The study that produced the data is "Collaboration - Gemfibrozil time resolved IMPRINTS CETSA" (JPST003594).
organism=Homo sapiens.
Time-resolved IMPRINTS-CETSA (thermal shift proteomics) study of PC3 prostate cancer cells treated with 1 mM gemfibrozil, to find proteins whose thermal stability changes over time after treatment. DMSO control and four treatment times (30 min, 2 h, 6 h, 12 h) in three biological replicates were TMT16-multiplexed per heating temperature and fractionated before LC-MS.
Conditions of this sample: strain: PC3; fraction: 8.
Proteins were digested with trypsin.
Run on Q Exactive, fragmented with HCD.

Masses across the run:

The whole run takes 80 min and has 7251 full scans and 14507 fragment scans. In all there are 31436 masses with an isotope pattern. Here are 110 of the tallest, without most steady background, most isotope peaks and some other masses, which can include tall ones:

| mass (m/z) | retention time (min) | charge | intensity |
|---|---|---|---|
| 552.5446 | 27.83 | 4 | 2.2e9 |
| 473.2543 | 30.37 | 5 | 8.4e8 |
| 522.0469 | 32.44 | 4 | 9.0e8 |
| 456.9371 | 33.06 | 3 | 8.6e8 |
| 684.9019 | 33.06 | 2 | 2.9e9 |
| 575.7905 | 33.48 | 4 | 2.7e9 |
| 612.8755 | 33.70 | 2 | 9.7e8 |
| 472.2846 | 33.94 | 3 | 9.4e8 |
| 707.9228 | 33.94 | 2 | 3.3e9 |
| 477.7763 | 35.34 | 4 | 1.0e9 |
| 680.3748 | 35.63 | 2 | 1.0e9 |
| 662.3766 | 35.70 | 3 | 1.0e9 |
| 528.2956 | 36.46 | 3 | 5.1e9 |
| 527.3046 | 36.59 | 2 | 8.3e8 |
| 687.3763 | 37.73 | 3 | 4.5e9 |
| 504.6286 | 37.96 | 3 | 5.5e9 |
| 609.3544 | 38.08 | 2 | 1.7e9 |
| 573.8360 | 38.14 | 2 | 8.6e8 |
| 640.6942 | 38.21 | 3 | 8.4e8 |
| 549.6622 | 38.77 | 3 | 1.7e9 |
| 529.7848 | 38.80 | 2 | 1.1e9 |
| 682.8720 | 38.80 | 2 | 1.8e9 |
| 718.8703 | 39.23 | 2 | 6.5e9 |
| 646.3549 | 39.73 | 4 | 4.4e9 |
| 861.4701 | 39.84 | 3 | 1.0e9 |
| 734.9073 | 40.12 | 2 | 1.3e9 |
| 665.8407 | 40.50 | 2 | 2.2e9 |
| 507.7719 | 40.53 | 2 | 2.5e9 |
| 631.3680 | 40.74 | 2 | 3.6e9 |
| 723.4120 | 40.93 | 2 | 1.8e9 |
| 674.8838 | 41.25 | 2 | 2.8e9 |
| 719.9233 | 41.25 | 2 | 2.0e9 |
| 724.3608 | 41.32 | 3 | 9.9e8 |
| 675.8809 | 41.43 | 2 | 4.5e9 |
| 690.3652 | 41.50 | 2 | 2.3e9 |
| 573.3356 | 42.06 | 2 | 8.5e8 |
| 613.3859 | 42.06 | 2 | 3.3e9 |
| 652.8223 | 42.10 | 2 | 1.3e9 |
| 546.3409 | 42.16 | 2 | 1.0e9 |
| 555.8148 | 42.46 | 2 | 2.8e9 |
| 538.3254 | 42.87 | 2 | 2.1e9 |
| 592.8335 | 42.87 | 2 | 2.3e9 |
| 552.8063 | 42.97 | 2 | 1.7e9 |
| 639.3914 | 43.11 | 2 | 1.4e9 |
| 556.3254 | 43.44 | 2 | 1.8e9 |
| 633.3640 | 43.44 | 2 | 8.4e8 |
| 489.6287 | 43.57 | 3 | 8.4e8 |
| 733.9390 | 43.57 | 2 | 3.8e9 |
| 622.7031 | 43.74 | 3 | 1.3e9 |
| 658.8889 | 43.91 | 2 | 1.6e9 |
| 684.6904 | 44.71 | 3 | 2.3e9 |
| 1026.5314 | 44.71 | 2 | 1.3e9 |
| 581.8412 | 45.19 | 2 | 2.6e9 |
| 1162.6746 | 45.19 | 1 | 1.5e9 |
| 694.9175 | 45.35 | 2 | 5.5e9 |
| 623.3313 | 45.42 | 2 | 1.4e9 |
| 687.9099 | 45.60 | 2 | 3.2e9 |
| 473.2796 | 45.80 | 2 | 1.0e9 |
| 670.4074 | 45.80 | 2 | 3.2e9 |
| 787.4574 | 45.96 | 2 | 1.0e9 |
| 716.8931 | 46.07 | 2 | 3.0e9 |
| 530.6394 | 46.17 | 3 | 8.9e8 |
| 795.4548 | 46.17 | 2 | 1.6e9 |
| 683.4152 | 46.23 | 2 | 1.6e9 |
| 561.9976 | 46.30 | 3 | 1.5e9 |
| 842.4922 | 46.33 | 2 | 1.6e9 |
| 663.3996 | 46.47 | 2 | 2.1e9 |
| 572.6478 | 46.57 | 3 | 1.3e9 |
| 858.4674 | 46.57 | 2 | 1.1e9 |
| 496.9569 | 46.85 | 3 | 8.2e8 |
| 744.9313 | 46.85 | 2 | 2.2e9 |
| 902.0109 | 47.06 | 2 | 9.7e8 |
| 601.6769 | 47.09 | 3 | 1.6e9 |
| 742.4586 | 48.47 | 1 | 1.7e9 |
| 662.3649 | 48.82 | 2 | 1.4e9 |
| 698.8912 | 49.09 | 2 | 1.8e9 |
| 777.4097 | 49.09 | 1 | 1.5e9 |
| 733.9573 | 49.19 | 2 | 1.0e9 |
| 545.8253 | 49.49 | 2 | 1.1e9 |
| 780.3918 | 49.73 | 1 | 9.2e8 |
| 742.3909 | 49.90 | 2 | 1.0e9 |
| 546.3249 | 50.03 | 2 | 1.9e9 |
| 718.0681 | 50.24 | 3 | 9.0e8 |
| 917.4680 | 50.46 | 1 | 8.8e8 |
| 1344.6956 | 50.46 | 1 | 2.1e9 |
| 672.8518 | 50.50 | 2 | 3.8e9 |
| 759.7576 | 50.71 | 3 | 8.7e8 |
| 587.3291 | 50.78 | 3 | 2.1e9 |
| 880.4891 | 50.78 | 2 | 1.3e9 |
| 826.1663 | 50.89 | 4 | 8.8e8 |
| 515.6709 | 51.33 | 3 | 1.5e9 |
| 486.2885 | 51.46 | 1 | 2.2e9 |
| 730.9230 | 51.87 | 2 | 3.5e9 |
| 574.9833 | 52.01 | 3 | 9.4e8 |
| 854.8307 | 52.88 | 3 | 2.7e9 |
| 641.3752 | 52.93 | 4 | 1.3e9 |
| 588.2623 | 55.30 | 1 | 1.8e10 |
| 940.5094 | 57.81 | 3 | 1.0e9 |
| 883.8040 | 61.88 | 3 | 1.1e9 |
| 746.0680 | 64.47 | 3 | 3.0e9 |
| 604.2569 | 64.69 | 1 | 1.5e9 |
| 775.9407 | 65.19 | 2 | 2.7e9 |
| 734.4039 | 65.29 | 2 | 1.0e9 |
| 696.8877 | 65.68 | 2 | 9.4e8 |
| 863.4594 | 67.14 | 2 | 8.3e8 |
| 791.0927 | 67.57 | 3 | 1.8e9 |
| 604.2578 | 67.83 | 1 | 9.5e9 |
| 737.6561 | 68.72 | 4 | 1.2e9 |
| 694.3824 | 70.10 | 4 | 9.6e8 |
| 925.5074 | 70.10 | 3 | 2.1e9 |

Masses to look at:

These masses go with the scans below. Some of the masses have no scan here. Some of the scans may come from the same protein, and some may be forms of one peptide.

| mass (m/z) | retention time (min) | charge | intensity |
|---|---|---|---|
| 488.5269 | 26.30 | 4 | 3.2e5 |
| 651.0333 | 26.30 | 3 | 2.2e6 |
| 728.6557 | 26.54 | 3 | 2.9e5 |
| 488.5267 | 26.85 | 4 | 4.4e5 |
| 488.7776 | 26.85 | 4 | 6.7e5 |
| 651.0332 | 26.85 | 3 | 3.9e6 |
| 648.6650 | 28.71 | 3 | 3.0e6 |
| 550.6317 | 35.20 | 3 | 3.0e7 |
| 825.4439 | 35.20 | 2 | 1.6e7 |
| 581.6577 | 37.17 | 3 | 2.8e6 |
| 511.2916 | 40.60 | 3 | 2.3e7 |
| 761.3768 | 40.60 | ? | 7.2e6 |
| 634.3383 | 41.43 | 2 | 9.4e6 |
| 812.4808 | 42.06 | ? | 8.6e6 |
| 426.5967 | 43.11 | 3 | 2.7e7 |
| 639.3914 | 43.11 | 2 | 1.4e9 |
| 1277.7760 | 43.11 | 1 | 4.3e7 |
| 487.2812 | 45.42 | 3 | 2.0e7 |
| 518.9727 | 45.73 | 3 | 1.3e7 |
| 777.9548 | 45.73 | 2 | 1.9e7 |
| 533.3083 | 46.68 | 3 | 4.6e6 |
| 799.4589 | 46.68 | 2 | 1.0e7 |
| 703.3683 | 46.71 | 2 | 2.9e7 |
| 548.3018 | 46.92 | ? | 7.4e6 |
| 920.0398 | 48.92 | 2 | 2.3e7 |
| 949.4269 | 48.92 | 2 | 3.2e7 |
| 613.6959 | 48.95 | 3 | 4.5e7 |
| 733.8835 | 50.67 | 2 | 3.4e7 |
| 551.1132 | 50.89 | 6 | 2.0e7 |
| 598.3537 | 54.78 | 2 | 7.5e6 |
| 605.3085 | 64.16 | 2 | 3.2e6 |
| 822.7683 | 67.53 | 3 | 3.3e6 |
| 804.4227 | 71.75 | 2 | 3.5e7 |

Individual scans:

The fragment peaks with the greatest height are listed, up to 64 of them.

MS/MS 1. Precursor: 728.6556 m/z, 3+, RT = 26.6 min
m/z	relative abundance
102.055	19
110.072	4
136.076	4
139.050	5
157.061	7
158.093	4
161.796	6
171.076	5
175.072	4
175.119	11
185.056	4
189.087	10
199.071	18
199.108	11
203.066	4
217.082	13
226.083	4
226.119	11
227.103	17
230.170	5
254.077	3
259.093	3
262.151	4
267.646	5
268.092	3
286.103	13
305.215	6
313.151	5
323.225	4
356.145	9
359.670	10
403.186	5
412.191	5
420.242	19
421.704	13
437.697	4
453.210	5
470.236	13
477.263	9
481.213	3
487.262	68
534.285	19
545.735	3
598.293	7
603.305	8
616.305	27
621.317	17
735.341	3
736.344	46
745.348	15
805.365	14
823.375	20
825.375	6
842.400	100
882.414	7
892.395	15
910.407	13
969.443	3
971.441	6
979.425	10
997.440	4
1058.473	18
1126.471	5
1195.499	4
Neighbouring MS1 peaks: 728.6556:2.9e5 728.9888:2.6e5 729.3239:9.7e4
Leading candidate: [TMTpro]-DGGSDSSSESEPEEPQSR 99%
Source protein: Protein max (MAX, P61244)
Peaks accounted for: 842.400 -> y7+; 487.262 -> y4+; 736.344 -> b5+; 616.305 -> y5+; 823.375 -> b6+; 534.285 -> b3+; 420.242 -> b1+; 102.055 -> E immonium; 1058.473 -> y9+; 199.071 -> int SE-H2O; 227.103 -> int EP; 621.317 -> b4+; 892.395 -> b7-H2O+; 745.348 -> y6+; 805.365 -> b6-H2O+; 470.236 -> y4-NH3+; 217.082 -> int SE; 910.407 -> b7+; 421.704 -> y7++; 226.119 -> int PQ; 199.108 -> int EP-CO; 175.119 -> y1+; 979.425 -> b8-H2O+; 189.087 -> int SE-CO; 477.263 -> b2+; 356.145 -> int EPE; 603.305 -> b4-H2O+; 157.061 -> int SS-H2O; 598.293 -> y5-H2O+; 882.414 -> a7+; 971.441 -> y8+; 305.215 -> tag ion; 825.375 -> y7-NH3+; 313.151 -> int PQS; 203.066 -> int SD; 185.056 -> int SD-H2O; 997.440 -> b8+; 175.072 -> int SS; 262.151 -> y2+; 158.093 -> y1-NH3+; 1195.499 -> b10-H2O+; 969.443 -> a8+; 259.093 -> int EE

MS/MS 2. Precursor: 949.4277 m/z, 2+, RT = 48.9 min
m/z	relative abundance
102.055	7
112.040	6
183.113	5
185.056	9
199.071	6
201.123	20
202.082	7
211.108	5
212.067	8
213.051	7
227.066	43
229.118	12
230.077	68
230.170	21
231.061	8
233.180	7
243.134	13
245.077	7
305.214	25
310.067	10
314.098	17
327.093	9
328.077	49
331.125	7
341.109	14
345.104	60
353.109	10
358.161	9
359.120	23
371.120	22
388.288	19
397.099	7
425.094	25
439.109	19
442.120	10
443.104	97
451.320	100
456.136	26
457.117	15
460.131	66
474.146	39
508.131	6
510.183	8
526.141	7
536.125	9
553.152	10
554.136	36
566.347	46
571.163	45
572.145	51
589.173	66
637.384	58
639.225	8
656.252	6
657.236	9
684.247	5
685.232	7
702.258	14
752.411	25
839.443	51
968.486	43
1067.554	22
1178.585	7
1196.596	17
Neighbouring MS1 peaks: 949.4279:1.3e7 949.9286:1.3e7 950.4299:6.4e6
Leading candidate: [Acetyl]-SDNDDIEVESDADK[TMTpro] 99%
Source protein: a variant or close relative of Protein max (MAX, P61244)
Peaks accounted for: 451.320 -> y1+; 230.077 -> int DN; 460.131 -> int DNDD; 589.173 -> b5+; 345.104 -> int DND; 637.384 -> y3+; 572.145 -> b5-NH3+; 839.443 -> y5+; 566.347 -> y2+; 571.163 -> b5-H2O+; 968.486 -> y6+; 227.066 -> b2-H2O+; 474.146 -> b4+; 456.136 -> b4-H2O+; 752.411 -> y4+; 305.214 -> tag ion; 359.120 -> b3+; 1067.554 -> y7+; 201.123 -> int DI-CO; 1196.596 -> y8+; 457.117 -> b4-NH3+; 702.258 -> b6+; 341.109 -> b3-H2O+; 243.134 -> int IE; 229.118 -> int DI; 358.161 -> int DIE; 231.061 -> int DD; 202.082 -> int DN-CO; 685.232 -> b6-NH3+; 102.055 -> a1+; 245.077 -> b2+; 331.125 -> a3+; 1178.585 -> y8-H2O+; 684.247 -> b6-H2O+

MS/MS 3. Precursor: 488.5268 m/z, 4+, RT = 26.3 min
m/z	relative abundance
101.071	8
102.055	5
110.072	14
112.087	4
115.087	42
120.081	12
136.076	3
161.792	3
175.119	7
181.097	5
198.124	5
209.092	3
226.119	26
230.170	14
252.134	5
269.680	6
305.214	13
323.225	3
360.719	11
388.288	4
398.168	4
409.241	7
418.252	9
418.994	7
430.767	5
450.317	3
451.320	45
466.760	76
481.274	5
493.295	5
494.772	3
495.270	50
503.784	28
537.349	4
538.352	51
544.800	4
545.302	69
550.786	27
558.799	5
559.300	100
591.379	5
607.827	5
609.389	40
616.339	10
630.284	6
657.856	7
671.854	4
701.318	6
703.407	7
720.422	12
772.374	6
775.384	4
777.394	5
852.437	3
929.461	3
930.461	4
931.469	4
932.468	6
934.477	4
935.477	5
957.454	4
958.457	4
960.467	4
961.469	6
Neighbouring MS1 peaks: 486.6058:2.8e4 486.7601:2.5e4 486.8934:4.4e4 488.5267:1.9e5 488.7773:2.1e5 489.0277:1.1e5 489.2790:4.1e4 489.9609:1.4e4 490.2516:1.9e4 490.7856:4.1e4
Leading candidate: [TMTpro]-STARPN[Deamidated]GQPQASK[TMTpro] 98%
Source protein: Ras-related protein Rab-5B (RAB5B, P61020)
Peaks accounted for: 559.300 -> b8++; 466.760 -> b6++; 538.352 -> y2+; 495.270 -> b7++; 451.320 -> y1+; 609.389 -> y3+; 550.786 -> b8-NH3++; 226.119 -> int QP; 305.214 -> tag ion; 360.719 -> b4++; 616.339 -> y9++; 101.071 -> Q immonium; 703.407 -> b4-NH3+; 269.680 -> y2++; 558.799 -> y8-H2O++; 607.827 -> b9++; 198.124 -> int QP-CO; 591.379 -> y3-H2O+; 493.295 -> b2+; 671.854 -> b10++; 398.168 -> int PN[Deamidated]GQ; 112.087 -> R-NH3 immonium

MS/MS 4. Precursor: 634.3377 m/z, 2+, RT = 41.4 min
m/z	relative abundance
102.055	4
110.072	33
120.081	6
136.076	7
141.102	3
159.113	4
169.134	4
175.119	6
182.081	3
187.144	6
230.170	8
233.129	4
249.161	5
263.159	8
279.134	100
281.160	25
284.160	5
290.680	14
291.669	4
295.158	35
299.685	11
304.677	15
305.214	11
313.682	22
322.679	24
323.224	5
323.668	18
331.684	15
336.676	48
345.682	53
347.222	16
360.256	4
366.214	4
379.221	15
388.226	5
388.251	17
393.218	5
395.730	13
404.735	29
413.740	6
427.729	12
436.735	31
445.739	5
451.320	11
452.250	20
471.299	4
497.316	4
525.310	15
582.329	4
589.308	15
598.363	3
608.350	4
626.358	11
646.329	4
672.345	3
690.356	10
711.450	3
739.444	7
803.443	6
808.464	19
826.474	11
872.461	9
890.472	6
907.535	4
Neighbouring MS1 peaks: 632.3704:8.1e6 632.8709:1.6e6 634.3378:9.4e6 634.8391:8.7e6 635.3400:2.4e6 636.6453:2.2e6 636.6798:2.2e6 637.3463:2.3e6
Leading candidate: [TMTpro]-M[Oxidation]HTISVPY 99%
Source protein: Disco-interacting protein 2 homolog B (DIP2B, Q9P265)
Peaks accounted for: 279.134 -> y2+; 110.072 -> H immonium; 436.735 -> b5-H2O++; 452.250 -> b1+; 525.310 -> b2-CH4SO+; 589.308 -> b2+; 626.358 -> b3-CH4SO+; 826.474 -> b5-CH4SO+; 305.214 -> tag ion; 690.356 -> b3+; 872.461 -> b5-H2O+; 136.076 -> Y immonium; 739.444 -> b4-CH4SO+; 803.443 -> b4+; 890.472 -> b5+; 284.160 -> int SVP; 393.218 -> b4-H2O++; 445.739 -> b5++; 182.081 -> y1+; 672.345 -> b3-H2O+

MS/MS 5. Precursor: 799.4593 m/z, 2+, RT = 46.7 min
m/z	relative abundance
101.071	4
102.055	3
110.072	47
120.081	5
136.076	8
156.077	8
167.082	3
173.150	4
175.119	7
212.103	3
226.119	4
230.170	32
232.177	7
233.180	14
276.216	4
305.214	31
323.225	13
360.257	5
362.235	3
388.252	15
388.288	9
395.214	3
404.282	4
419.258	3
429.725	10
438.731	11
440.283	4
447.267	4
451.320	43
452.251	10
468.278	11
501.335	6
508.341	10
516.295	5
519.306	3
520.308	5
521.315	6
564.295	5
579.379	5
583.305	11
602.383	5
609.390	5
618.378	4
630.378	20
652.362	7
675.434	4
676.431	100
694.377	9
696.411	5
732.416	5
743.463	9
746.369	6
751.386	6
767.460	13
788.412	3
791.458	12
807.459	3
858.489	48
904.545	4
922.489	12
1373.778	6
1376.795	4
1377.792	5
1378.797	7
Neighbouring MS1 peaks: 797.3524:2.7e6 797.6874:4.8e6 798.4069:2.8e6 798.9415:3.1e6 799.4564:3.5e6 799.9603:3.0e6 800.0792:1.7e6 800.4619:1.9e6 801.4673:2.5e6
Leading candidate: [TMTpro]-M[Oxidation]LEIDPQK[TMTpro] 99%
Source protein: Acetyl-CoA acetyltransferase, mitochondrial (ACAT1, P24752)
Peaks accounted for: 676.431 -> y3+; 858.489 -> b5-CH4SO+; 451.320 -> y1+; 305.214 -> tag ion; 630.378 -> b3-CH4SO+; 767.460 -> p-CH4SO++; 922.489 -> b5+; 791.458 -> y4+; 452.251 -> b1+; 743.463 -> b4-CH4SO+; 694.377 -> b3+; 501.335 -> b2-CH4SO+; 579.379 -> y2+; 101.071 -> Q immonium; 904.545 -> y5+; 807.459 -> b4+; 102.055 -> E immonium

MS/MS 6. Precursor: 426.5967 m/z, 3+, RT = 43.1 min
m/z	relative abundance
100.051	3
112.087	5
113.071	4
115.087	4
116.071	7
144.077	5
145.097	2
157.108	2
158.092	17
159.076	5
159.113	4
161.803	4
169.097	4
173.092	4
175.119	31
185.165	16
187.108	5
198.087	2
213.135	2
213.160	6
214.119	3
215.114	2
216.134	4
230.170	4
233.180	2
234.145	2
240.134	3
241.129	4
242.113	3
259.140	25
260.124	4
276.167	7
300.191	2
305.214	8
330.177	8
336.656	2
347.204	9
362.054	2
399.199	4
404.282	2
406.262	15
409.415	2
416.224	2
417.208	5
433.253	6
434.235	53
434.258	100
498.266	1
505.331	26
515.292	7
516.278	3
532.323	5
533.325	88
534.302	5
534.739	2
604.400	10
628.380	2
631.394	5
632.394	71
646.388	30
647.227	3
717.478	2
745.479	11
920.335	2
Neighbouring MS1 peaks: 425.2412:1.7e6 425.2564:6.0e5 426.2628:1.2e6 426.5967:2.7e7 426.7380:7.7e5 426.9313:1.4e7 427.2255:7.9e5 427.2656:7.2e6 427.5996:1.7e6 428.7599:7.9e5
Leading candidate: [TMTpro]-EVVIVSATR 99%
Source protein: Acetyl-CoA acetyltransferase, mitochondrial (ACAT1, P24752)
Peaks accounted for: 434.258 -> b1+; 533.325 -> b2+; 632.394 -> b3+; 434.235 -> y4+; 175.119 -> y1+; 646.388 -> y6+; 505.331 -> a2+; 259.140 -> y2-NH3+; 158.092 -> y1-NH3+; 185.165 -> int VI-CO; 406.262 -> a1+; 745.479 -> b4+; 604.400 -> a3+; 347.204 -> y3+; 305.214 -> tag ion; 330.177 -> y3-NH3+; 515.292 -> y5-H2O+; 276.167 -> y2+; 213.160 -> int VI; 417.208 -> y4-NH3+; 159.076 -> int SA; 112.087 -> R-NH3 immonium; 187.108 -> int VS; 260.124 -> int SAT; 169.097 -> int VS-H2O; 159.113 -> int VS-CO; 216.134 -> y6+++; 173.092 -> int AT; 516.278 -> y5-NH3+; 242.113 -> int SAT-H2O; 628.380 -> y6-H2O+; 416.224 -> y4-H2O+; 145.097 -> int AT-CO; 717.478 -> a4+; 300.191 -> int IVS; 157.108 -> y1-H2O+

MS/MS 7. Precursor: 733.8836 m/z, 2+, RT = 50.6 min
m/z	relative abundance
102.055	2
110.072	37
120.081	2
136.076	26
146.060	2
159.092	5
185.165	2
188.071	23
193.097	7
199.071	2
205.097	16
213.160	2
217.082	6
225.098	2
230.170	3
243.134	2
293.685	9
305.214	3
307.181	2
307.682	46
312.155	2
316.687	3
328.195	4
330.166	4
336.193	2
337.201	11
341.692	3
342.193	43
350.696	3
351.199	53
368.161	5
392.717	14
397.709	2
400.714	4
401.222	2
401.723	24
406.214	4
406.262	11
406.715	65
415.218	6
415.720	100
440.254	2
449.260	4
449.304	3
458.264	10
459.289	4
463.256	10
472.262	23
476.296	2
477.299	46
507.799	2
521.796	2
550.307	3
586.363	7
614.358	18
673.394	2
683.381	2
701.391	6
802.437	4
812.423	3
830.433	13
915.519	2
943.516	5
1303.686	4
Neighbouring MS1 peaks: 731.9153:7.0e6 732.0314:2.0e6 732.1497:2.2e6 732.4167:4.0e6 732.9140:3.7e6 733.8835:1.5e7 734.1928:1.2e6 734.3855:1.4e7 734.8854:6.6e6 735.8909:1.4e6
Leading candidate: [TMTpro]-TAHSELVGYW 99%
Source protein: Protein NipSnap homolog 3A (NIPSNAP3A, Q9UFN0)
Peaks accounted for: 415.720 -> b5++; 406.715 -> b5-H2O++; 477.299 -> b2+; 110.072 -> H immonium; 136.076 -> Y immonium; 472.262 -> b6++; 614.358 -> b3+; 205.097 -> y1+; 830.433 -> b5+; 406.262 -> b1+; 463.256 -> b6-H2O++; 586.363 -> a3+; 217.082 -> int SE; 701.391 -> b4+; 159.092 -> W immonium; 943.516 -> b6+; 368.161 -> y2+; 802.437 -> a5+; 330.166 -> int SEL; 459.289 -> b2-H2O+; 305.214 -> tag ion; 550.307 -> b8++; 449.304 -> a2+; 812.423 -> b5-H2O+; 915.519 -> a6+; 312.155 -> int SEL-H2O; 673.394 -> a4+; 521.796 -> b7++; 225.098 -> int HS; 102.055 -> E immonium; 213.160 -> int LV; 683.381 -> b4-H2O+; 185.165 -> int LV-CO; 199.071 -> int SE-H2O; 243.134 -> int EL

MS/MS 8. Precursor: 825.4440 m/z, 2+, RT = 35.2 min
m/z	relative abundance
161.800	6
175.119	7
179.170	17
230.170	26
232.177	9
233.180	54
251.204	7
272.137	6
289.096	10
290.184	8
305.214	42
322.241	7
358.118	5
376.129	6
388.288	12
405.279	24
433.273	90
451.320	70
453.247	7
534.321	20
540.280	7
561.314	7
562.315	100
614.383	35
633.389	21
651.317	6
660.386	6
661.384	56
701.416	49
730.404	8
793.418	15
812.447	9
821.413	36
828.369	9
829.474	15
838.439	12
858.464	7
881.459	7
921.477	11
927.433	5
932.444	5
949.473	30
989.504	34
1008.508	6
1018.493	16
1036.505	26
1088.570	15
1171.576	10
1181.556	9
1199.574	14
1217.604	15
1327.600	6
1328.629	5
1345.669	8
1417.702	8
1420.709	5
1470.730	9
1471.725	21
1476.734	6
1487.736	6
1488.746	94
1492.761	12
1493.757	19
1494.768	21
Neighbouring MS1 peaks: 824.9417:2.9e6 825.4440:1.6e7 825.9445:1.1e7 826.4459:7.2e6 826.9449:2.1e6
Leading candidate: [TMTpro]-QEVC[Carbamidomethyl]QSYK[TMTpro] 99%
Source protein: Annexin A6 (ANXA6, P08133)
Peaks accounted for: 562.315 -> b2+; 433.273 -> b1+; 451.320 -> y1+; 661.384 -> b3+; 701.416 -> y3+; 305.214 -> tag ion; 821.413 -> b4+; 614.383 -> y2+; 989.504 -> y5+; 949.473 -> b5+; 1036.505 -> b6+; 405.279 -> a1+; 633.389 -> a3+; 534.321 -> a2+; 1018.493 -> b6-H2O+; 1088.570 -> y6+; 1217.604 -> y7+; 793.418 -> a4+; 829.474 -> y4+; 1199.574 -> b7+; 921.477 -> a5+; 1171.576 -> a7+; 289.096 -> int C[Carbamidomethyl]Q; 1181.556 -> b7-H2O+; 812.447 -> y4-NH3+; 1008.508 -> a6+; 376.129 -> int C[Carbamidomethyl]QS; 932.444 -> b5-NH3+; 358.118 -> int C[Carbamidomethyl]QS-H2O

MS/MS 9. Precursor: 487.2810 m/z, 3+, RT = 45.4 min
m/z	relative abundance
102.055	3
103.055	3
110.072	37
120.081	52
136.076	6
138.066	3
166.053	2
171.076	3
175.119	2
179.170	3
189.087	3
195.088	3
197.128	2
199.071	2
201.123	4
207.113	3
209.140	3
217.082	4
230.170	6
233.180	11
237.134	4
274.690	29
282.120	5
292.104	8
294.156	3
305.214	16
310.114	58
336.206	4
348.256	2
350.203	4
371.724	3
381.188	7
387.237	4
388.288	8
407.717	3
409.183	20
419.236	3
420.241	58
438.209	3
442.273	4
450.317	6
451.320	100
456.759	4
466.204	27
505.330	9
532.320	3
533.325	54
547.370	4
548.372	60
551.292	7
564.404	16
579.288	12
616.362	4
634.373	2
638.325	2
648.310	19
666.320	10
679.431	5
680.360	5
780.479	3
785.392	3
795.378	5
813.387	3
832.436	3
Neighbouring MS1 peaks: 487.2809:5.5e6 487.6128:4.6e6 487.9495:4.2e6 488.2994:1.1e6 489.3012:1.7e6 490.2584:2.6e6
Leading candidate: [TMTpro]-DLM[Oxidation]TDLK[TMTpro] 99%
Source protein: Annexin A6 (ANXA6, P08133)
Peaks accounted for: 451.320 -> y1+; 420.241 -> b1+; 533.325 -> b2+; 305.214 -> tag ion; 564.404 -> y2+; 505.330 -> a2+; 680.360 -> b3+; 679.431 -> y3+; 616.362 -> b3-CH4SO+; 832.436 -> b5-CH4SO+; 780.479 -> y4+

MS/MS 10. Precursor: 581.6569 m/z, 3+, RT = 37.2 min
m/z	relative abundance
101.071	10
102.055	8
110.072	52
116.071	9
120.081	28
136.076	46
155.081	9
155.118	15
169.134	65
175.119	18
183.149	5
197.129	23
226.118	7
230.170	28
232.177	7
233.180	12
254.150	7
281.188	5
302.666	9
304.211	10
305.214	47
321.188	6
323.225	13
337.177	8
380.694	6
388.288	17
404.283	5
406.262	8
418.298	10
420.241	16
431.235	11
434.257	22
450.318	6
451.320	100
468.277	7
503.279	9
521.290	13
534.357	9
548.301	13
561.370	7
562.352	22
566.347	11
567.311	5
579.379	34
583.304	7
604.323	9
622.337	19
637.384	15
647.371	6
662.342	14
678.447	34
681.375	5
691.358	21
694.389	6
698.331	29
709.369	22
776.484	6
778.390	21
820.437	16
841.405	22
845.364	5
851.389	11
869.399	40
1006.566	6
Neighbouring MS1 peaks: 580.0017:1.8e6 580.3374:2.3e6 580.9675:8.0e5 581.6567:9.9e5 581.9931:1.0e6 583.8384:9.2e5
Leading candidate: [TMTpro]-ESTSC[Carbamidomethyl]PVVQK[TMTpro] 99%
Source protein: Nucleolar protein 11 (NOL11, Q9H8H0)
Peaks accounted for: 451.320 -> y1+; 305.214 -> tag ion; 869.399 -> b5+; 678.447 -> y3+; 579.379 -> y2+; 434.257 -> b1+; 841.405 -> a5+; 709.369 -> b4+; 562.352 -> y2-NH3+; 691.358 -> b4-H2O+; 622.337 -> b3+; 521.290 -> b2+; 851.389 -> b5-H2O+; 101.071 -> Q immonium; 503.279 -> b2-H2O+; 604.323 -> b3-H2O+; 406.262 -> a1+; 102.055 -> E immonium; 561.370 -> y2-H2O+; 681.375 -> a4+

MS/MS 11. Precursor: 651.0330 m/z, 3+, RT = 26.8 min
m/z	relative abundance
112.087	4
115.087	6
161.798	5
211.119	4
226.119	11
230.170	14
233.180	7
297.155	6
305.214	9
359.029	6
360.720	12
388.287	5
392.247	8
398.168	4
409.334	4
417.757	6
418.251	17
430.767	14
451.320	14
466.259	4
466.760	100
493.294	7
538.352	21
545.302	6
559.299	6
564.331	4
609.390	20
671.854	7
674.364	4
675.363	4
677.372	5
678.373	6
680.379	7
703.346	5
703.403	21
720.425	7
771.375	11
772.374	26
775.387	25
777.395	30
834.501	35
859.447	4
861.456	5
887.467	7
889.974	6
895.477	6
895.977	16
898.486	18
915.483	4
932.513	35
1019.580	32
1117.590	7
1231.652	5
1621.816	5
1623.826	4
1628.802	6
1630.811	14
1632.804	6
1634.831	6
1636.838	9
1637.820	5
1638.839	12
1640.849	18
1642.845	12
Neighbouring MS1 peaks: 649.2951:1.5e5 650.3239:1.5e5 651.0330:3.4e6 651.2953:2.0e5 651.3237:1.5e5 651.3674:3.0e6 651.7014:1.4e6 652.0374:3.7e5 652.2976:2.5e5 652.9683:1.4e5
The same neutral mass as scan 3, at another charge. Shared peaks include scan 3's b2+, b4++, b6++, b8++, b10++, y1+, y2+ and y3+.
Leading candidate: [TMTpro]-STARPN[Deamidated]GQPQASK[TMTpro] 99%
Source protein: Ras-related protein Rab-5B (RAB5B, P61020)
Peaks accounted for: 466.760 -> b6++; 932.513 -> b6+; 834.501 -> y5+; 1019.580 -> y7+; 538.352 -> y2+; 703.403 -> b4-NH3+; 609.390 -> y3+; 451.320 -> y1+; 360.720 -> b4++; 226.119 -> int QP; 305.214 -> tag ion; 392.247 -> b1+; 720.425 -> b4+; 1117.590 -> b8+; 493.294 -> b2+; 671.854 -> b10++; 559.299 -> b8++; 417.757 -> y5++; 297.155 -> int PQA; 1231.652 -> y9+; 564.331 -> b3+; 398.168 -> int PN[Deamidated]GQ; 915.483 -> b6-NH3+; 112.087 -> R-NH3 immonium

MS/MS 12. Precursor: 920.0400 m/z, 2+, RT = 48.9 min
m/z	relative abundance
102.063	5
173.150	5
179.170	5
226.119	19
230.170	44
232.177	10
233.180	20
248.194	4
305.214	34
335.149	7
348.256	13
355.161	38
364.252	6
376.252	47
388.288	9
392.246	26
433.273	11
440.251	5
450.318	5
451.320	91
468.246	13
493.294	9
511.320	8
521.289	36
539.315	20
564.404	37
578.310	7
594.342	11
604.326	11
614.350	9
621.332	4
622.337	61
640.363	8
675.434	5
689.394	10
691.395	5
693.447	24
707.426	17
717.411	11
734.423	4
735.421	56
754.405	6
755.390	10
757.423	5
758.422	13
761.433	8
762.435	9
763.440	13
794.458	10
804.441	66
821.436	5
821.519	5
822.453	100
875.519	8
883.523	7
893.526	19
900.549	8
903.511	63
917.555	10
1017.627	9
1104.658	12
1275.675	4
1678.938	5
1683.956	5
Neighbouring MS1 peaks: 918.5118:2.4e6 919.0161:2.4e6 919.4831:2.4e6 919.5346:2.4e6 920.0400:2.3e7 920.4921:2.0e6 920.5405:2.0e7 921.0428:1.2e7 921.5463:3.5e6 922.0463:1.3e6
Leading candidate: [TMTpro]-SETISVPQEIK[TMTpro] 99%
Source protein: Molybdopterin synthase sulfur carrier subunit (MOCS2, O96033)
Peaks accounted for: 822.453 -> b5+; 451.320 -> y1+; 804.441 -> b5-H2O+; 903.511 -> b6-H2O+; 622.337 -> b3+; 735.421 -> b4+; 355.161 -> int PQE; 564.404 -> y2+; 521.289 -> b2+; 305.214 -> tag ion; 392.246 -> b1+; 693.447 -> y3+; 226.119 -> int PQ; 707.426 -> a4+; 468.246 -> int PQEI; 1104.658 -> y7+; 594.342 -> a3+; 717.411 -> b4-H2O+; 604.326 -> b3-H2O+; 794.458 -> a5+; 493.294 -> a2+; 1017.627 -> y6+; 900.549 -> y5-H2O+; 364.252 -> a1+; 675.434 -> y3-H2O+; 1275.675 -> b9+

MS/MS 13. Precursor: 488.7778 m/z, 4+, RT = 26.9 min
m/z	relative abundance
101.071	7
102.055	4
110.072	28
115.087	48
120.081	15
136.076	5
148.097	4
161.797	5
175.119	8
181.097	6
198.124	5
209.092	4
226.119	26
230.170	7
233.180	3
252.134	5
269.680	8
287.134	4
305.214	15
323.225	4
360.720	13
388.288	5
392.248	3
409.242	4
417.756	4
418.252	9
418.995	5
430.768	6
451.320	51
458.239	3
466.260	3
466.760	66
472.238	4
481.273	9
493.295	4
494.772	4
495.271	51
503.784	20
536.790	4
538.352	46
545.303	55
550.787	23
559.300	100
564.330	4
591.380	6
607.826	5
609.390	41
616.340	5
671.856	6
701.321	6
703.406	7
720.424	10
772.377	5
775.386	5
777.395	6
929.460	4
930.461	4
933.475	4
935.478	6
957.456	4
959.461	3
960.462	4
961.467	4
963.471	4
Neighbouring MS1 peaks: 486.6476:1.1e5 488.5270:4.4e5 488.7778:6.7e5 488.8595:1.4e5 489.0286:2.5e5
Leading candidate: [TMTpro]-STARPN[Deamidated]GQPQASK[TMTpro] picked at isotope +1 90%
Source protein: Ras-related protein Rab-5B (RAB5B, P61020)
Peaks accounted for: 559.300 -> b8++; 466.760 -> b6++; 451.320 -> y1+; 495.271 -> b7++; 538.352 -> y2+; 609.390 -> y3+; 226.119 -> int QP; 550.787 -> b8-NH3++; 305.214 -> tag ion; 360.720 -> b4++; 269.680 -> y2++; 703.406 -> b4-NH3+; 101.071 -> Q immonium; 591.380 -> y3-H2O+; 671.856 -> b10++; 607.826 -> b9++; 198.124 -> int QP-CO; 616.340 -> y9++; 493.295 -> b2+; 409.242 -> b5++; 417.756 -> y5++; 564.330 -> b3+; 287.134 -> int QAS; 392.248 -> b1+

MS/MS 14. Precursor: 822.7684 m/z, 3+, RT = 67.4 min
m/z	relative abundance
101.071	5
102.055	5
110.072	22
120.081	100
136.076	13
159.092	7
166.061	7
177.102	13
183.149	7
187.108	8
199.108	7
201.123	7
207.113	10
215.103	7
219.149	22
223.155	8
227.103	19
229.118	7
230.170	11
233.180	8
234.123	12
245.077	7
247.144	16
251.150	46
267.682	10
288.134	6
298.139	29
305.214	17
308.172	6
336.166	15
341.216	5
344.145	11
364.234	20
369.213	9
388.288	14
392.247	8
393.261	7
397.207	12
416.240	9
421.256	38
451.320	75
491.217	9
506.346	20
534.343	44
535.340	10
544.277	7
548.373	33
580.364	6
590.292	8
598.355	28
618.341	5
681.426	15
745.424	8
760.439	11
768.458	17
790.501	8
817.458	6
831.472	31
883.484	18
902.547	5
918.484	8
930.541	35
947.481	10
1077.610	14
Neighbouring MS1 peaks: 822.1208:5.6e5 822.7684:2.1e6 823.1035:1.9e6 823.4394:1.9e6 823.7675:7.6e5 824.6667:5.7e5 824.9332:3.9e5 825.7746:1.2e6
Leading candidate: LHLGIPEAVFVEDVDSFM[Oxidation]K[TMTpro] 99%
Source protein: Prefoldin subunit 3 (VBP1, P61758)
Peaks accounted for: 120.081 -> F immonium; 451.320 -> y1+; 251.150 -> b2+; 534.343 -> b5+; 421.256 -> b4+; 930.541 -> b9+; 831.472 -> b8+; 298.139 -> int PEA; 598.355 -> y2+; 110.072 -> H immonium; 219.149 -> int VF-CO; 506.346 -> a5+; 364.234 -> b3+; 227.103 -> int PE; 883.484 -> y5-CH4SO+; 305.214 -> tag ion; 768.458 -> y4-CH4SO+; 247.144 -> int VF; 681.426 -> y3-CH4SO+; 1077.610 -> b10+; 397.207 -> int GIPE; 760.439 -> b7+; 344.145 -> int VED; 947.481 -> y5+; 416.240 -> b8++; 491.217 -> int FVED; 187.108 -> int DV-CO; 745.424 -> y3+; 223.155 -> a2+; 215.103 -> int DV; 201.123 -> int VE-CO; 544.277 -> int PEAVF; 199.108 -> int PE-CO; 393.261 -> a4+; 245.077 -> int ED; 229.118 -> int VE; 308.172 -> int HLG; 902.547 -> a9+; 102.055 -> E immonium

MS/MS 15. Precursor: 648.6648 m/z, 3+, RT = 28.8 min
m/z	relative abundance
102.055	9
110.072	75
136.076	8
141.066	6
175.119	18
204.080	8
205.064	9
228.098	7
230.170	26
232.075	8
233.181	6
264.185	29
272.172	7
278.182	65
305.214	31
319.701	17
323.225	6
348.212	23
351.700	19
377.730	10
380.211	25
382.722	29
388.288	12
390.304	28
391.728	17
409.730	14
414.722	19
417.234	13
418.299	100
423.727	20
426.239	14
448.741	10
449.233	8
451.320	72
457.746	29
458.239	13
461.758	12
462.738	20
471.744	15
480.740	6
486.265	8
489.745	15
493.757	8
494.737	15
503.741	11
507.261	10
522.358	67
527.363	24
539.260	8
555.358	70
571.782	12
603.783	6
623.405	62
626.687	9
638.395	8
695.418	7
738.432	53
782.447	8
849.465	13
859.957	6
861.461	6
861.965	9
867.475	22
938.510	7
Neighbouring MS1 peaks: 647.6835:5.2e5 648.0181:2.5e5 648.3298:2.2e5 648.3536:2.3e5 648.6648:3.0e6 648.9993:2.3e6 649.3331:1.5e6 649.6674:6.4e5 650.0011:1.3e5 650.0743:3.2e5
Leading candidate: [TMTpro]-IHM[Oxidation]GSC[Carbamidomethyl]AEN[Deamidated]TAK[TMTpro] 99%
Source protein: Acetyl-CoA acetyltransferase, mitochondrial (ACAT1, P24752)
Peaks accounted for: 418.299 -> b1+; 110.072 -> H immonium; 451.320 -> y1+; 555.358 -> b2+; 522.358 -> y2+; 278.182 -> b2++; 623.405 -> y3+; 738.432 -> y4+; 305.214 -> tag ion; 390.304 -> a1+; 380.211 -> b4++; 527.363 -> a2+; 867.475 -> y5+; 423.727 -> b5++; 351.700 -> b3++; 414.722 -> b5-H2O++; 494.737 -> b6-H2O++; 849.465 -> y5-H2O+; 503.741 -> b6++; 102.055 -> E immonium; 205.064 -> int M[Oxidation]G; 232.075 -> int C[Carbamidomethyl]A; 782.447 -> b5-CH4SO+; 638.395 -> b3-CH4SO+; 539.260 -> b7++; 204.080 -> int C[Carbamidomethyl]A-CO; 938.510 -> y6+; 695.418 -> b4-CH4SO+; 603.783 -> b8++

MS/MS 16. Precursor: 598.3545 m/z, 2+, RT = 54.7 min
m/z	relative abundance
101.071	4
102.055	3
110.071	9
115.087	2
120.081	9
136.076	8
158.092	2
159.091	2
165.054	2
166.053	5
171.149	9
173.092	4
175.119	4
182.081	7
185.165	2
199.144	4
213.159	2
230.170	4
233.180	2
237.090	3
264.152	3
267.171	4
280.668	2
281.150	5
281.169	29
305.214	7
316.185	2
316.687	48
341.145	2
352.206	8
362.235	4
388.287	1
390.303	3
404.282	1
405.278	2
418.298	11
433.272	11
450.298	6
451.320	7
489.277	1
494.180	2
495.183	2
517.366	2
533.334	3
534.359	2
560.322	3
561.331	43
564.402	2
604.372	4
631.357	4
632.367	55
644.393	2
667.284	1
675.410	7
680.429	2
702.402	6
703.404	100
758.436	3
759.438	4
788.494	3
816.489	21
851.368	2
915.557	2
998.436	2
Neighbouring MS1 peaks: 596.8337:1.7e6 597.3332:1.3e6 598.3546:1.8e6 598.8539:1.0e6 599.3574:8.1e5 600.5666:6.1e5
Leading candidate: [TMTpro]-GAQAAIVVY 99%
Source protein: Ras-related protein Rab-5B (RAB5B, P61020) (or a close relative)
Peaks accounted for: 703.404 -> b5+; 632.367 -> b4+; 561.331 -> b3+; 816.489 -> b6+; 433.272 -> b2+; 171.149 -> int VV-CO; 136.076 -> Y immonium; 182.081 -> y1+; 675.410 -> a5+; 305.214 -> tag ion; 281.150 -> y2+; 604.372 -> a4+; 362.235 -> b1+; 199.144 -> int VV; 101.071 -> Q immonium; 788.494 -> a6+; 533.334 -> a3+; 915.557 -> b7+; 185.165 -> int IV-CO; 405.278 -> a2+; 213.159 -> int IV

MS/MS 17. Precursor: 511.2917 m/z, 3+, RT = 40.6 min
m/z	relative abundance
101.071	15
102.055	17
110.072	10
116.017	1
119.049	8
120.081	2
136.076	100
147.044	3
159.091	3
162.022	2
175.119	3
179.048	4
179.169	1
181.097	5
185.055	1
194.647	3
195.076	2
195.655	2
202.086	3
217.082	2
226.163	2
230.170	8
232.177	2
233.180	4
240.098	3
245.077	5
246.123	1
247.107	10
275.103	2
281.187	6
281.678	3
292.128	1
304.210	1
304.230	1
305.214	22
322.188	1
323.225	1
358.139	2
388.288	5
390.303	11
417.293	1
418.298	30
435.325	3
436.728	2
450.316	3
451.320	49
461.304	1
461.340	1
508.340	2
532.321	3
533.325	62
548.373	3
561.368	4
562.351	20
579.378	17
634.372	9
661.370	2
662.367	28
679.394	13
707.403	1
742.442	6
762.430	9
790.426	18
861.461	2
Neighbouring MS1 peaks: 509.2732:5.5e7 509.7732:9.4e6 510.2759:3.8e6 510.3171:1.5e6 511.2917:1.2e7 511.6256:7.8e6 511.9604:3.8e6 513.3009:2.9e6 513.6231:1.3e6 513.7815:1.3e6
Leading candidate: [TMTpro]-LDEQYQK[TMTpro] 95%
Source protein: Prefoldin subunit 3 (VBP1, P61758)
Peaks accounted for: 136.076 -> Y immonium; 533.325 -> b2+; 451.320 -> y1+; 418.298 -> b1+; 662.367 -> b3+; 305.214 -> tag ion; 562.351 -> y2-NH3+; 790.426 -> b4+; 102.055 -> E immonium; 579.378 -> y2+; 101.071 -> Q immonium; 390.303 -> a1+; 634.372 -> a3+; 762.430 -> a4+; 742.442 -> y3+; 245.077 -> int DE; 561.368 -> y2-H2O+; 281.678 -> y2-NH3++; 226.163 -> y1++; 217.082 -> int DE-CO; 292.128 -> int QY

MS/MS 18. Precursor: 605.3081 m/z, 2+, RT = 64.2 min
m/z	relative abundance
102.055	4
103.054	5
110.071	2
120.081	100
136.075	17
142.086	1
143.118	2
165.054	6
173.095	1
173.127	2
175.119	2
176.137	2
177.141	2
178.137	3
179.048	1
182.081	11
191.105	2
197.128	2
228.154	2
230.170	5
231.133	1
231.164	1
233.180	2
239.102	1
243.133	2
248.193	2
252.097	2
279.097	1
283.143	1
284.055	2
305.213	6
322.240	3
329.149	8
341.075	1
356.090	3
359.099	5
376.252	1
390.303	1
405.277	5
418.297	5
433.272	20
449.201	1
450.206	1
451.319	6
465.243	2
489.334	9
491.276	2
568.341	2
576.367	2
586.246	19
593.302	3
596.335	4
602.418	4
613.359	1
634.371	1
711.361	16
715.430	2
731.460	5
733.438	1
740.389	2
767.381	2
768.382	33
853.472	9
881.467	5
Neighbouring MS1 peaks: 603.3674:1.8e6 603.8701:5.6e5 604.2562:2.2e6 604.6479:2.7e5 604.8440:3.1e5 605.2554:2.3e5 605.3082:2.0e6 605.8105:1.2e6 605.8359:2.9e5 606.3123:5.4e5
Leading candidate: [TMTpro]-QYDGIFY 98%
Source protein: Protein NipSnap homolog 3A (NIPSNAP3A, Q9UFN0)
Peaks accounted for: 120.081 -> F immonium; 768.382 -> b4+; 433.272 -> b1+; 136.075 -> Y immonium; 711.361 -> b3+; 182.081 -> y1+; 853.472 -> a5+; 329.149 -> y2+; 305.213 -> tag ion; 405.277 -> a1+; 881.467 -> b5+; 596.335 -> b2+; 568.341 -> a2+; 740.389 -> a4+; 449.201 -> int YDGI; 279.097 -> int YD

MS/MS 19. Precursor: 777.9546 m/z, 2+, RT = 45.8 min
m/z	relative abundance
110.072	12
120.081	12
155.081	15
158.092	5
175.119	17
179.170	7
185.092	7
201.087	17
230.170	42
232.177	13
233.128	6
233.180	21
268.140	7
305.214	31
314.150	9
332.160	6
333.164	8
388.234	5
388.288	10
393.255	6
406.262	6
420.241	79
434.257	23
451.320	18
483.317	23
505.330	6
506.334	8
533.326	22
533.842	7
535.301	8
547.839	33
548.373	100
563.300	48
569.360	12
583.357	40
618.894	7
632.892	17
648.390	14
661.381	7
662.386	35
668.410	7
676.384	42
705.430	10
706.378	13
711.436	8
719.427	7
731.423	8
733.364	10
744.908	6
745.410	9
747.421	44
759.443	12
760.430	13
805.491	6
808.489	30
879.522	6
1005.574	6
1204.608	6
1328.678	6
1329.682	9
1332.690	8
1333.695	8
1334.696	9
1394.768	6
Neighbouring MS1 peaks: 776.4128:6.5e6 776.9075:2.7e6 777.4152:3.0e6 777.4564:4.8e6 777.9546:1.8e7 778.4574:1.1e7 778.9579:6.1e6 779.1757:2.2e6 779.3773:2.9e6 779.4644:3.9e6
Leading candidate: [TMTpro]-EELAPYPK[TMTpro] 99%
Source protein: Polyglutamine-binding protein 1 (PQBP1, O60828)
Peaks accounted for: 548.373 -> y2+; 563.300 -> b2+; 747.421 -> b4+; 676.384 -> b3+; 305.214 -> tag ion; 808.489 -> y4+; 434.257 -> b1+; 451.320 -> y1+; 648.390 -> a3+; 535.301 -> a2+; 711.436 -> y3+; 719.427 -> a4+; 332.160 -> int APY; 879.522 -> y5+; 406.262 -> a1+

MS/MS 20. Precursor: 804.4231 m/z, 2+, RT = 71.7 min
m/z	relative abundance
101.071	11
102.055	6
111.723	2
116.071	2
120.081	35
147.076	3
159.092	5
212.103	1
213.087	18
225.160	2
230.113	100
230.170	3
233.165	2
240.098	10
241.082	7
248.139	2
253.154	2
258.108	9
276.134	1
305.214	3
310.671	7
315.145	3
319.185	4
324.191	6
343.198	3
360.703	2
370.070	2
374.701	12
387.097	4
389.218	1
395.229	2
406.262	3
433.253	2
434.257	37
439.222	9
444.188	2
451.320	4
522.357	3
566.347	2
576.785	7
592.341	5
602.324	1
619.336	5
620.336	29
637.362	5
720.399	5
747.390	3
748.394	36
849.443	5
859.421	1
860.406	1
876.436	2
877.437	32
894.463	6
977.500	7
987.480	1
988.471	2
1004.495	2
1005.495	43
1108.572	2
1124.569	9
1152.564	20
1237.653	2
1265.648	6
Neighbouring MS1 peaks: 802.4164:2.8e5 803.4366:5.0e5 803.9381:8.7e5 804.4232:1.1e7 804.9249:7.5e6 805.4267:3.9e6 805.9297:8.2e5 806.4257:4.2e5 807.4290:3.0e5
Leading candidate: [TMTpro]-EWQEQFLIPN 99%
Source protein: Protein NipSnap homolog 3A (NIPSNAP3A, Q9UFN0)
Peaks accounted for: 230.113 -> y2+; 1005.495 -> b5+; 434.257 -> b1+; 748.394 -> b3+; 120.081 -> F immonium; 877.437 -> b4+; 620.336 -> b2+; 1152.564 -> b6+; 213.087 -> y2-NH3+; 101.071 -> Q immonium; 240.098 -> int QE-H2O; 258.108 -> int QE; 1124.569 -> a6+; 977.500 -> a5+; 102.055 -> E immonium; 1265.648 -> b7+; 720.399 -> a3+; 592.341 -> a2+; 159.092 -> W immonium; 849.443 -> a4+; 315.145 -> int WQ; 305.214 -> tag ion; 406.262 -> a1+; 343.198 -> y3+; 1237.653 -> a7+; 988.471 -> b5-NH3+; 248.139 -> int QF-CO; 444.188 -> int WQE; 602.324 -> b2-H2O+; 860.406 -> b4-NH3+; 987.480 -> b5-H2O+; 212.103 -> y2-H2O+; 859.421 -> b4-H2O+; 276.134 -> int QF; 389.218 -> int QFL

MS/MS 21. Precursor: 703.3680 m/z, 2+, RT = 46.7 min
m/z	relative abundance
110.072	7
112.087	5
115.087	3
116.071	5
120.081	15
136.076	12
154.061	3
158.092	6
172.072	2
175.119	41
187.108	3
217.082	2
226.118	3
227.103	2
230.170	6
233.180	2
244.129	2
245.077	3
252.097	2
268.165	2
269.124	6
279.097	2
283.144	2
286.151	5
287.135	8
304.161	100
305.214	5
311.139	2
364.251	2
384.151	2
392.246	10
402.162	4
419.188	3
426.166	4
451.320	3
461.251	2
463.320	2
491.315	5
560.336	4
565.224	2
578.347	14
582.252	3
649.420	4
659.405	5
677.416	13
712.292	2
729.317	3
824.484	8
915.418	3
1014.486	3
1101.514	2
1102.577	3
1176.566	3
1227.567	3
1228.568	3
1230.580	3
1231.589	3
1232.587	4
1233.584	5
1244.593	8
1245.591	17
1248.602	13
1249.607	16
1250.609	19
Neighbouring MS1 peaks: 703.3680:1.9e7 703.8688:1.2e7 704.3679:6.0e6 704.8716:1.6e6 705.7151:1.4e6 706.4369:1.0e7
Leading candidate: [TMTpro]-SVSVFYDER 99%
Source protein: Disco-interacting protein 2 homolog B (DIP2B, Q9P265)
Peaks accounted for: 304.161 -> y2+; 175.119 -> y1+; 120.081 -> F immonium; 578.347 -> b3+; 677.416 -> b4+; 136.076 -> Y immonium; 392.246 -> b1+; 287.135 -> y2-NH3+; 824.484 -> b5+; 158.092 -> y1-NH3+; 305.214 -> tag ion; 286.151 -> y2-H2O+; 491.315 -> b2+; 112.087 -> R-NH3 immonium; 659.405 -> b4-H2O+; 426.166 -> int FYD; 560.336 -> b3-H2O+; 402.162 -> y3-NH3+; 649.420 -> a4+; 729.317 -> y5+; 1102.577 -> b7+; 915.418 -> y7+; 1014.486 -> y8+; 419.188 -> y3+; 582.252 -> y4+; 245.077 -> int DE; 187.108 -> int VS; 463.320 -> a2+; 283.144 -> int FY-CO; 217.082 -> int DE-CO; 565.224 -> y4-NH3+; 279.097 -> int YD; 712.292 -> y5-NH3+; 311.139 -> int FY; 364.251 -> a1+

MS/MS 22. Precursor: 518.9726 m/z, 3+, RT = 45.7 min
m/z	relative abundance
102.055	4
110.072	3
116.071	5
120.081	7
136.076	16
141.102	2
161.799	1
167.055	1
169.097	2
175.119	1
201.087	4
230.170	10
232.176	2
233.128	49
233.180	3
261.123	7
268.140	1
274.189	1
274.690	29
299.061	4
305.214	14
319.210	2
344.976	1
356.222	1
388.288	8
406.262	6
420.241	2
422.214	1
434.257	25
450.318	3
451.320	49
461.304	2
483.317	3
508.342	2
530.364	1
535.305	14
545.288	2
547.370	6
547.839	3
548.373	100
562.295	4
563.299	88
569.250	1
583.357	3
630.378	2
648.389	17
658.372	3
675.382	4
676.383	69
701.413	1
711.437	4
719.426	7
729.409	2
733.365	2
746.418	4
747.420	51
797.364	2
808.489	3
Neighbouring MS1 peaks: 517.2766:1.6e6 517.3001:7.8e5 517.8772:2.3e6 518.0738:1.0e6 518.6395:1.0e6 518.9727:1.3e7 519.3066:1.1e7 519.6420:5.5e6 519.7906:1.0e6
Same neutral mass as scan 19, in a different charge state and at about the same time. The peaks in common include scan 19's b1+, b2+, b3+, b4+, y1+, y2+, y3+ and y4+.
Leading candidate: [TMTpro]-EELAPYPK[TMTpro] 99%
Source protein: Polyglutamine-binding protein 1 (PQBP1, O60828)
Peaks accounted for: 548.373 -> y2+; 563.299 -> b2+; 676.383 -> b3+; 747.420 -> b4+; 233.128 -> int PY-CO; 451.320 -> y1+; 274.690 -> y2++; 434.257 -> b1+; 648.389 -> a3+; 136.076 -> Y immonium; 305.214 -> tag ion; 535.305 -> a2+; 261.123 -> int PY; 719.426 -> a4+; 406.262 -> a1+; 102.055 -> E immonium; 711.437 -> y3+; 808.489 -> y4+; 658.372 -> b3-H2O+; 729.409 -> b4-H2O+; 169.097 -> int AP; 141.102 -> int AP-CO; 545.288 -> b2-H2O+; 530.364 -> y2-H2O+; 356.222 -> y3++

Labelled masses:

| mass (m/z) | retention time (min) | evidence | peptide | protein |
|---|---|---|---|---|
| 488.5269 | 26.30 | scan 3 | [TMTpro]-STARPN[Deamidated]GQPQASK[TMTpro] | RAB5B |
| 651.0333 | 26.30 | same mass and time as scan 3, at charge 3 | [TMTpro]-STARPN[Deamidated]GQPQASK[TMTpro] | RAB5B |
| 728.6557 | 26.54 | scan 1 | [TMTpro]-DGGSDSSSESEPEEPQSR | MAX |
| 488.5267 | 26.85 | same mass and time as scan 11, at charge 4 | [TMTpro]-STARPN[Deamidated]GQPQASK[TMTpro] | RAB5B |
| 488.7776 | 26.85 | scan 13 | [TMTpro]-STARPN[Deamidated]GQPQASK[TMTpro] picked at isotope +1 | RAB5B |
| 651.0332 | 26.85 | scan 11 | [TMTpro]-STARPN[Deamidated]GQPQASK[TMTpro] | RAB5B |
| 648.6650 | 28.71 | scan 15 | [TMTpro]-IHM[Oxidation]GSC[Carbamidomethyl]AEN[Deamidated]TAK[TMTpro] | ACAT1 |
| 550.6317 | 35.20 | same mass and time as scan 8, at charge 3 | [TMTpro]-QEVC[Carbamidomethyl]QSYK[TMTpro] | ANXA6 |
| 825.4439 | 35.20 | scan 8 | [TMTpro]-QEVC[Carbamidomethyl]QSYK[TMTpro] | ANXA6 |
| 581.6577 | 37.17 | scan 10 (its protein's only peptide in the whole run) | [TMTpro]-ESTSC[Carbamidomethyl]PVVQK[TMTpro] | NOL11 (rests on one peptide) |
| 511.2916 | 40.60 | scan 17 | [TMTpro]-LDEQYQK[TMTpro] | VBP1 |
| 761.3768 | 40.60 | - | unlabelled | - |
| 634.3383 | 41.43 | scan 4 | [TMTpro]-M[Oxidation]HTISVPY | DIP2B |
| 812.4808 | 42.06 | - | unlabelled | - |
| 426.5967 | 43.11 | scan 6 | [TMTpro]-EVVIVSATR | ACAT1 |
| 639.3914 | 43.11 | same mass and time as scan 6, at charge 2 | [TMTpro]-EVVIVSATR | ACAT1 |
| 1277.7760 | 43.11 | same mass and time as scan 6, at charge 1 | [TMTpro]-EVVIVSATR | ACAT1 |
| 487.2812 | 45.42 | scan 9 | [TMTpro]-DLM[Oxidation]TDLK[TMTpro] | ANXA6 |
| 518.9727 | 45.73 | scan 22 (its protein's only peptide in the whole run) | [TMTpro]-EELAPYPK[TMTpro] | PQBP1 (rests on one peptide) |
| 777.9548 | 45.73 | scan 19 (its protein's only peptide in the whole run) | [TMTpro]-EELAPYPK[TMTpro] | PQBP1 (rests on one peptide) |
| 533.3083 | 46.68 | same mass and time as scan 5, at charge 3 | [TMTpro]-M[Oxidation]LEIDPQK[TMTpro] | ACAT1 |
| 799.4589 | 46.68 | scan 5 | [TMTpro]-M[Oxidation]LEIDPQK[TMTpro] | ACAT1 |
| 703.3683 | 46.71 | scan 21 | [TMTpro]-SVSVFYDER | DIP2B |
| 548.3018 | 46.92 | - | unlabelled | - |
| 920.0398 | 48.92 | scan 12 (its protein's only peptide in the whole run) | [TMTpro]-SETISVPQEIK[TMTpro] | MOCS2 (rests on one peptide) |
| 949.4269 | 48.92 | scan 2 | [Acetyl]-SDNDDIEVESDADK[TMTpro] | a variant or close relative of MAX |
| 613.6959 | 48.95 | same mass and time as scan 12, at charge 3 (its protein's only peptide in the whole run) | [TMTpro]-SETISVPQEIK[TMTpro] | MOCS2 (rests on one peptide) |
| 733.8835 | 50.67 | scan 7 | [TMTpro]-TAHSELVGYW | NIPSNAP3A |
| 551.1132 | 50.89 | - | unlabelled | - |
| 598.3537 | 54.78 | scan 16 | [TMTpro]-GAQAAIVVY | RAB5B (or a close relative) |
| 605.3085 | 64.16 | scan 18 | [TMTpro]-QYDGIFY | NIPSNAP3A |
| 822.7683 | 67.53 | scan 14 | LHLGIPEAVFVEDVDSFM[Oxidation]K[TMTpro] | VBP1 |
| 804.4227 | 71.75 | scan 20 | [TMTpro]-EWQEQFLIPN | NIPSNAP3A |

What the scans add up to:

- Scans 1 and 2: 2 peptides of Protein max (MAX, P61244) or of its close relatives.
- Scans 3, 11, 13 and 16: 2 peptides of Ras-related protein Rab-5B (RAB5B, P61020). These scans cover residues 5-17 and 92-100 of its 215 residues. 1 of the peptides could also come from a close relative.
- Scans 4 and 21: 2 peptides of Disco-interacting protein 2 homolog B (DIP2B, Q9P265). These scans cover residues 579-586 and 850-858 of its 1576 residues.
- Scans 5, 6 and 15: 3 peptides of Acetyl-CoA acetyltransferase, mitochondrial (ACAT1, P24752). These scans cover residues 41-49, 191-202 and 366-373 of its 427 residues.
- Scans 7, 18 and 20: 3 peptides of Protein NipSnap homolog 3A (NIPSNAP3A, Q9UFN0). These scans cover residues 31-37, 64-73 and 108-117 of its 247 residues.
- Scans 8 and 9: 2 peptides of Annexin A6 (ANXA6, P08133). These scans cover residues 56-63 and 412-418 of its 673 residues.
- Scans 14 and 17: 2 peptides of Prefoldin subunit 3 (VBP1, P61758). These scans cover residues 21-39 and 53-59 of its 197 residues.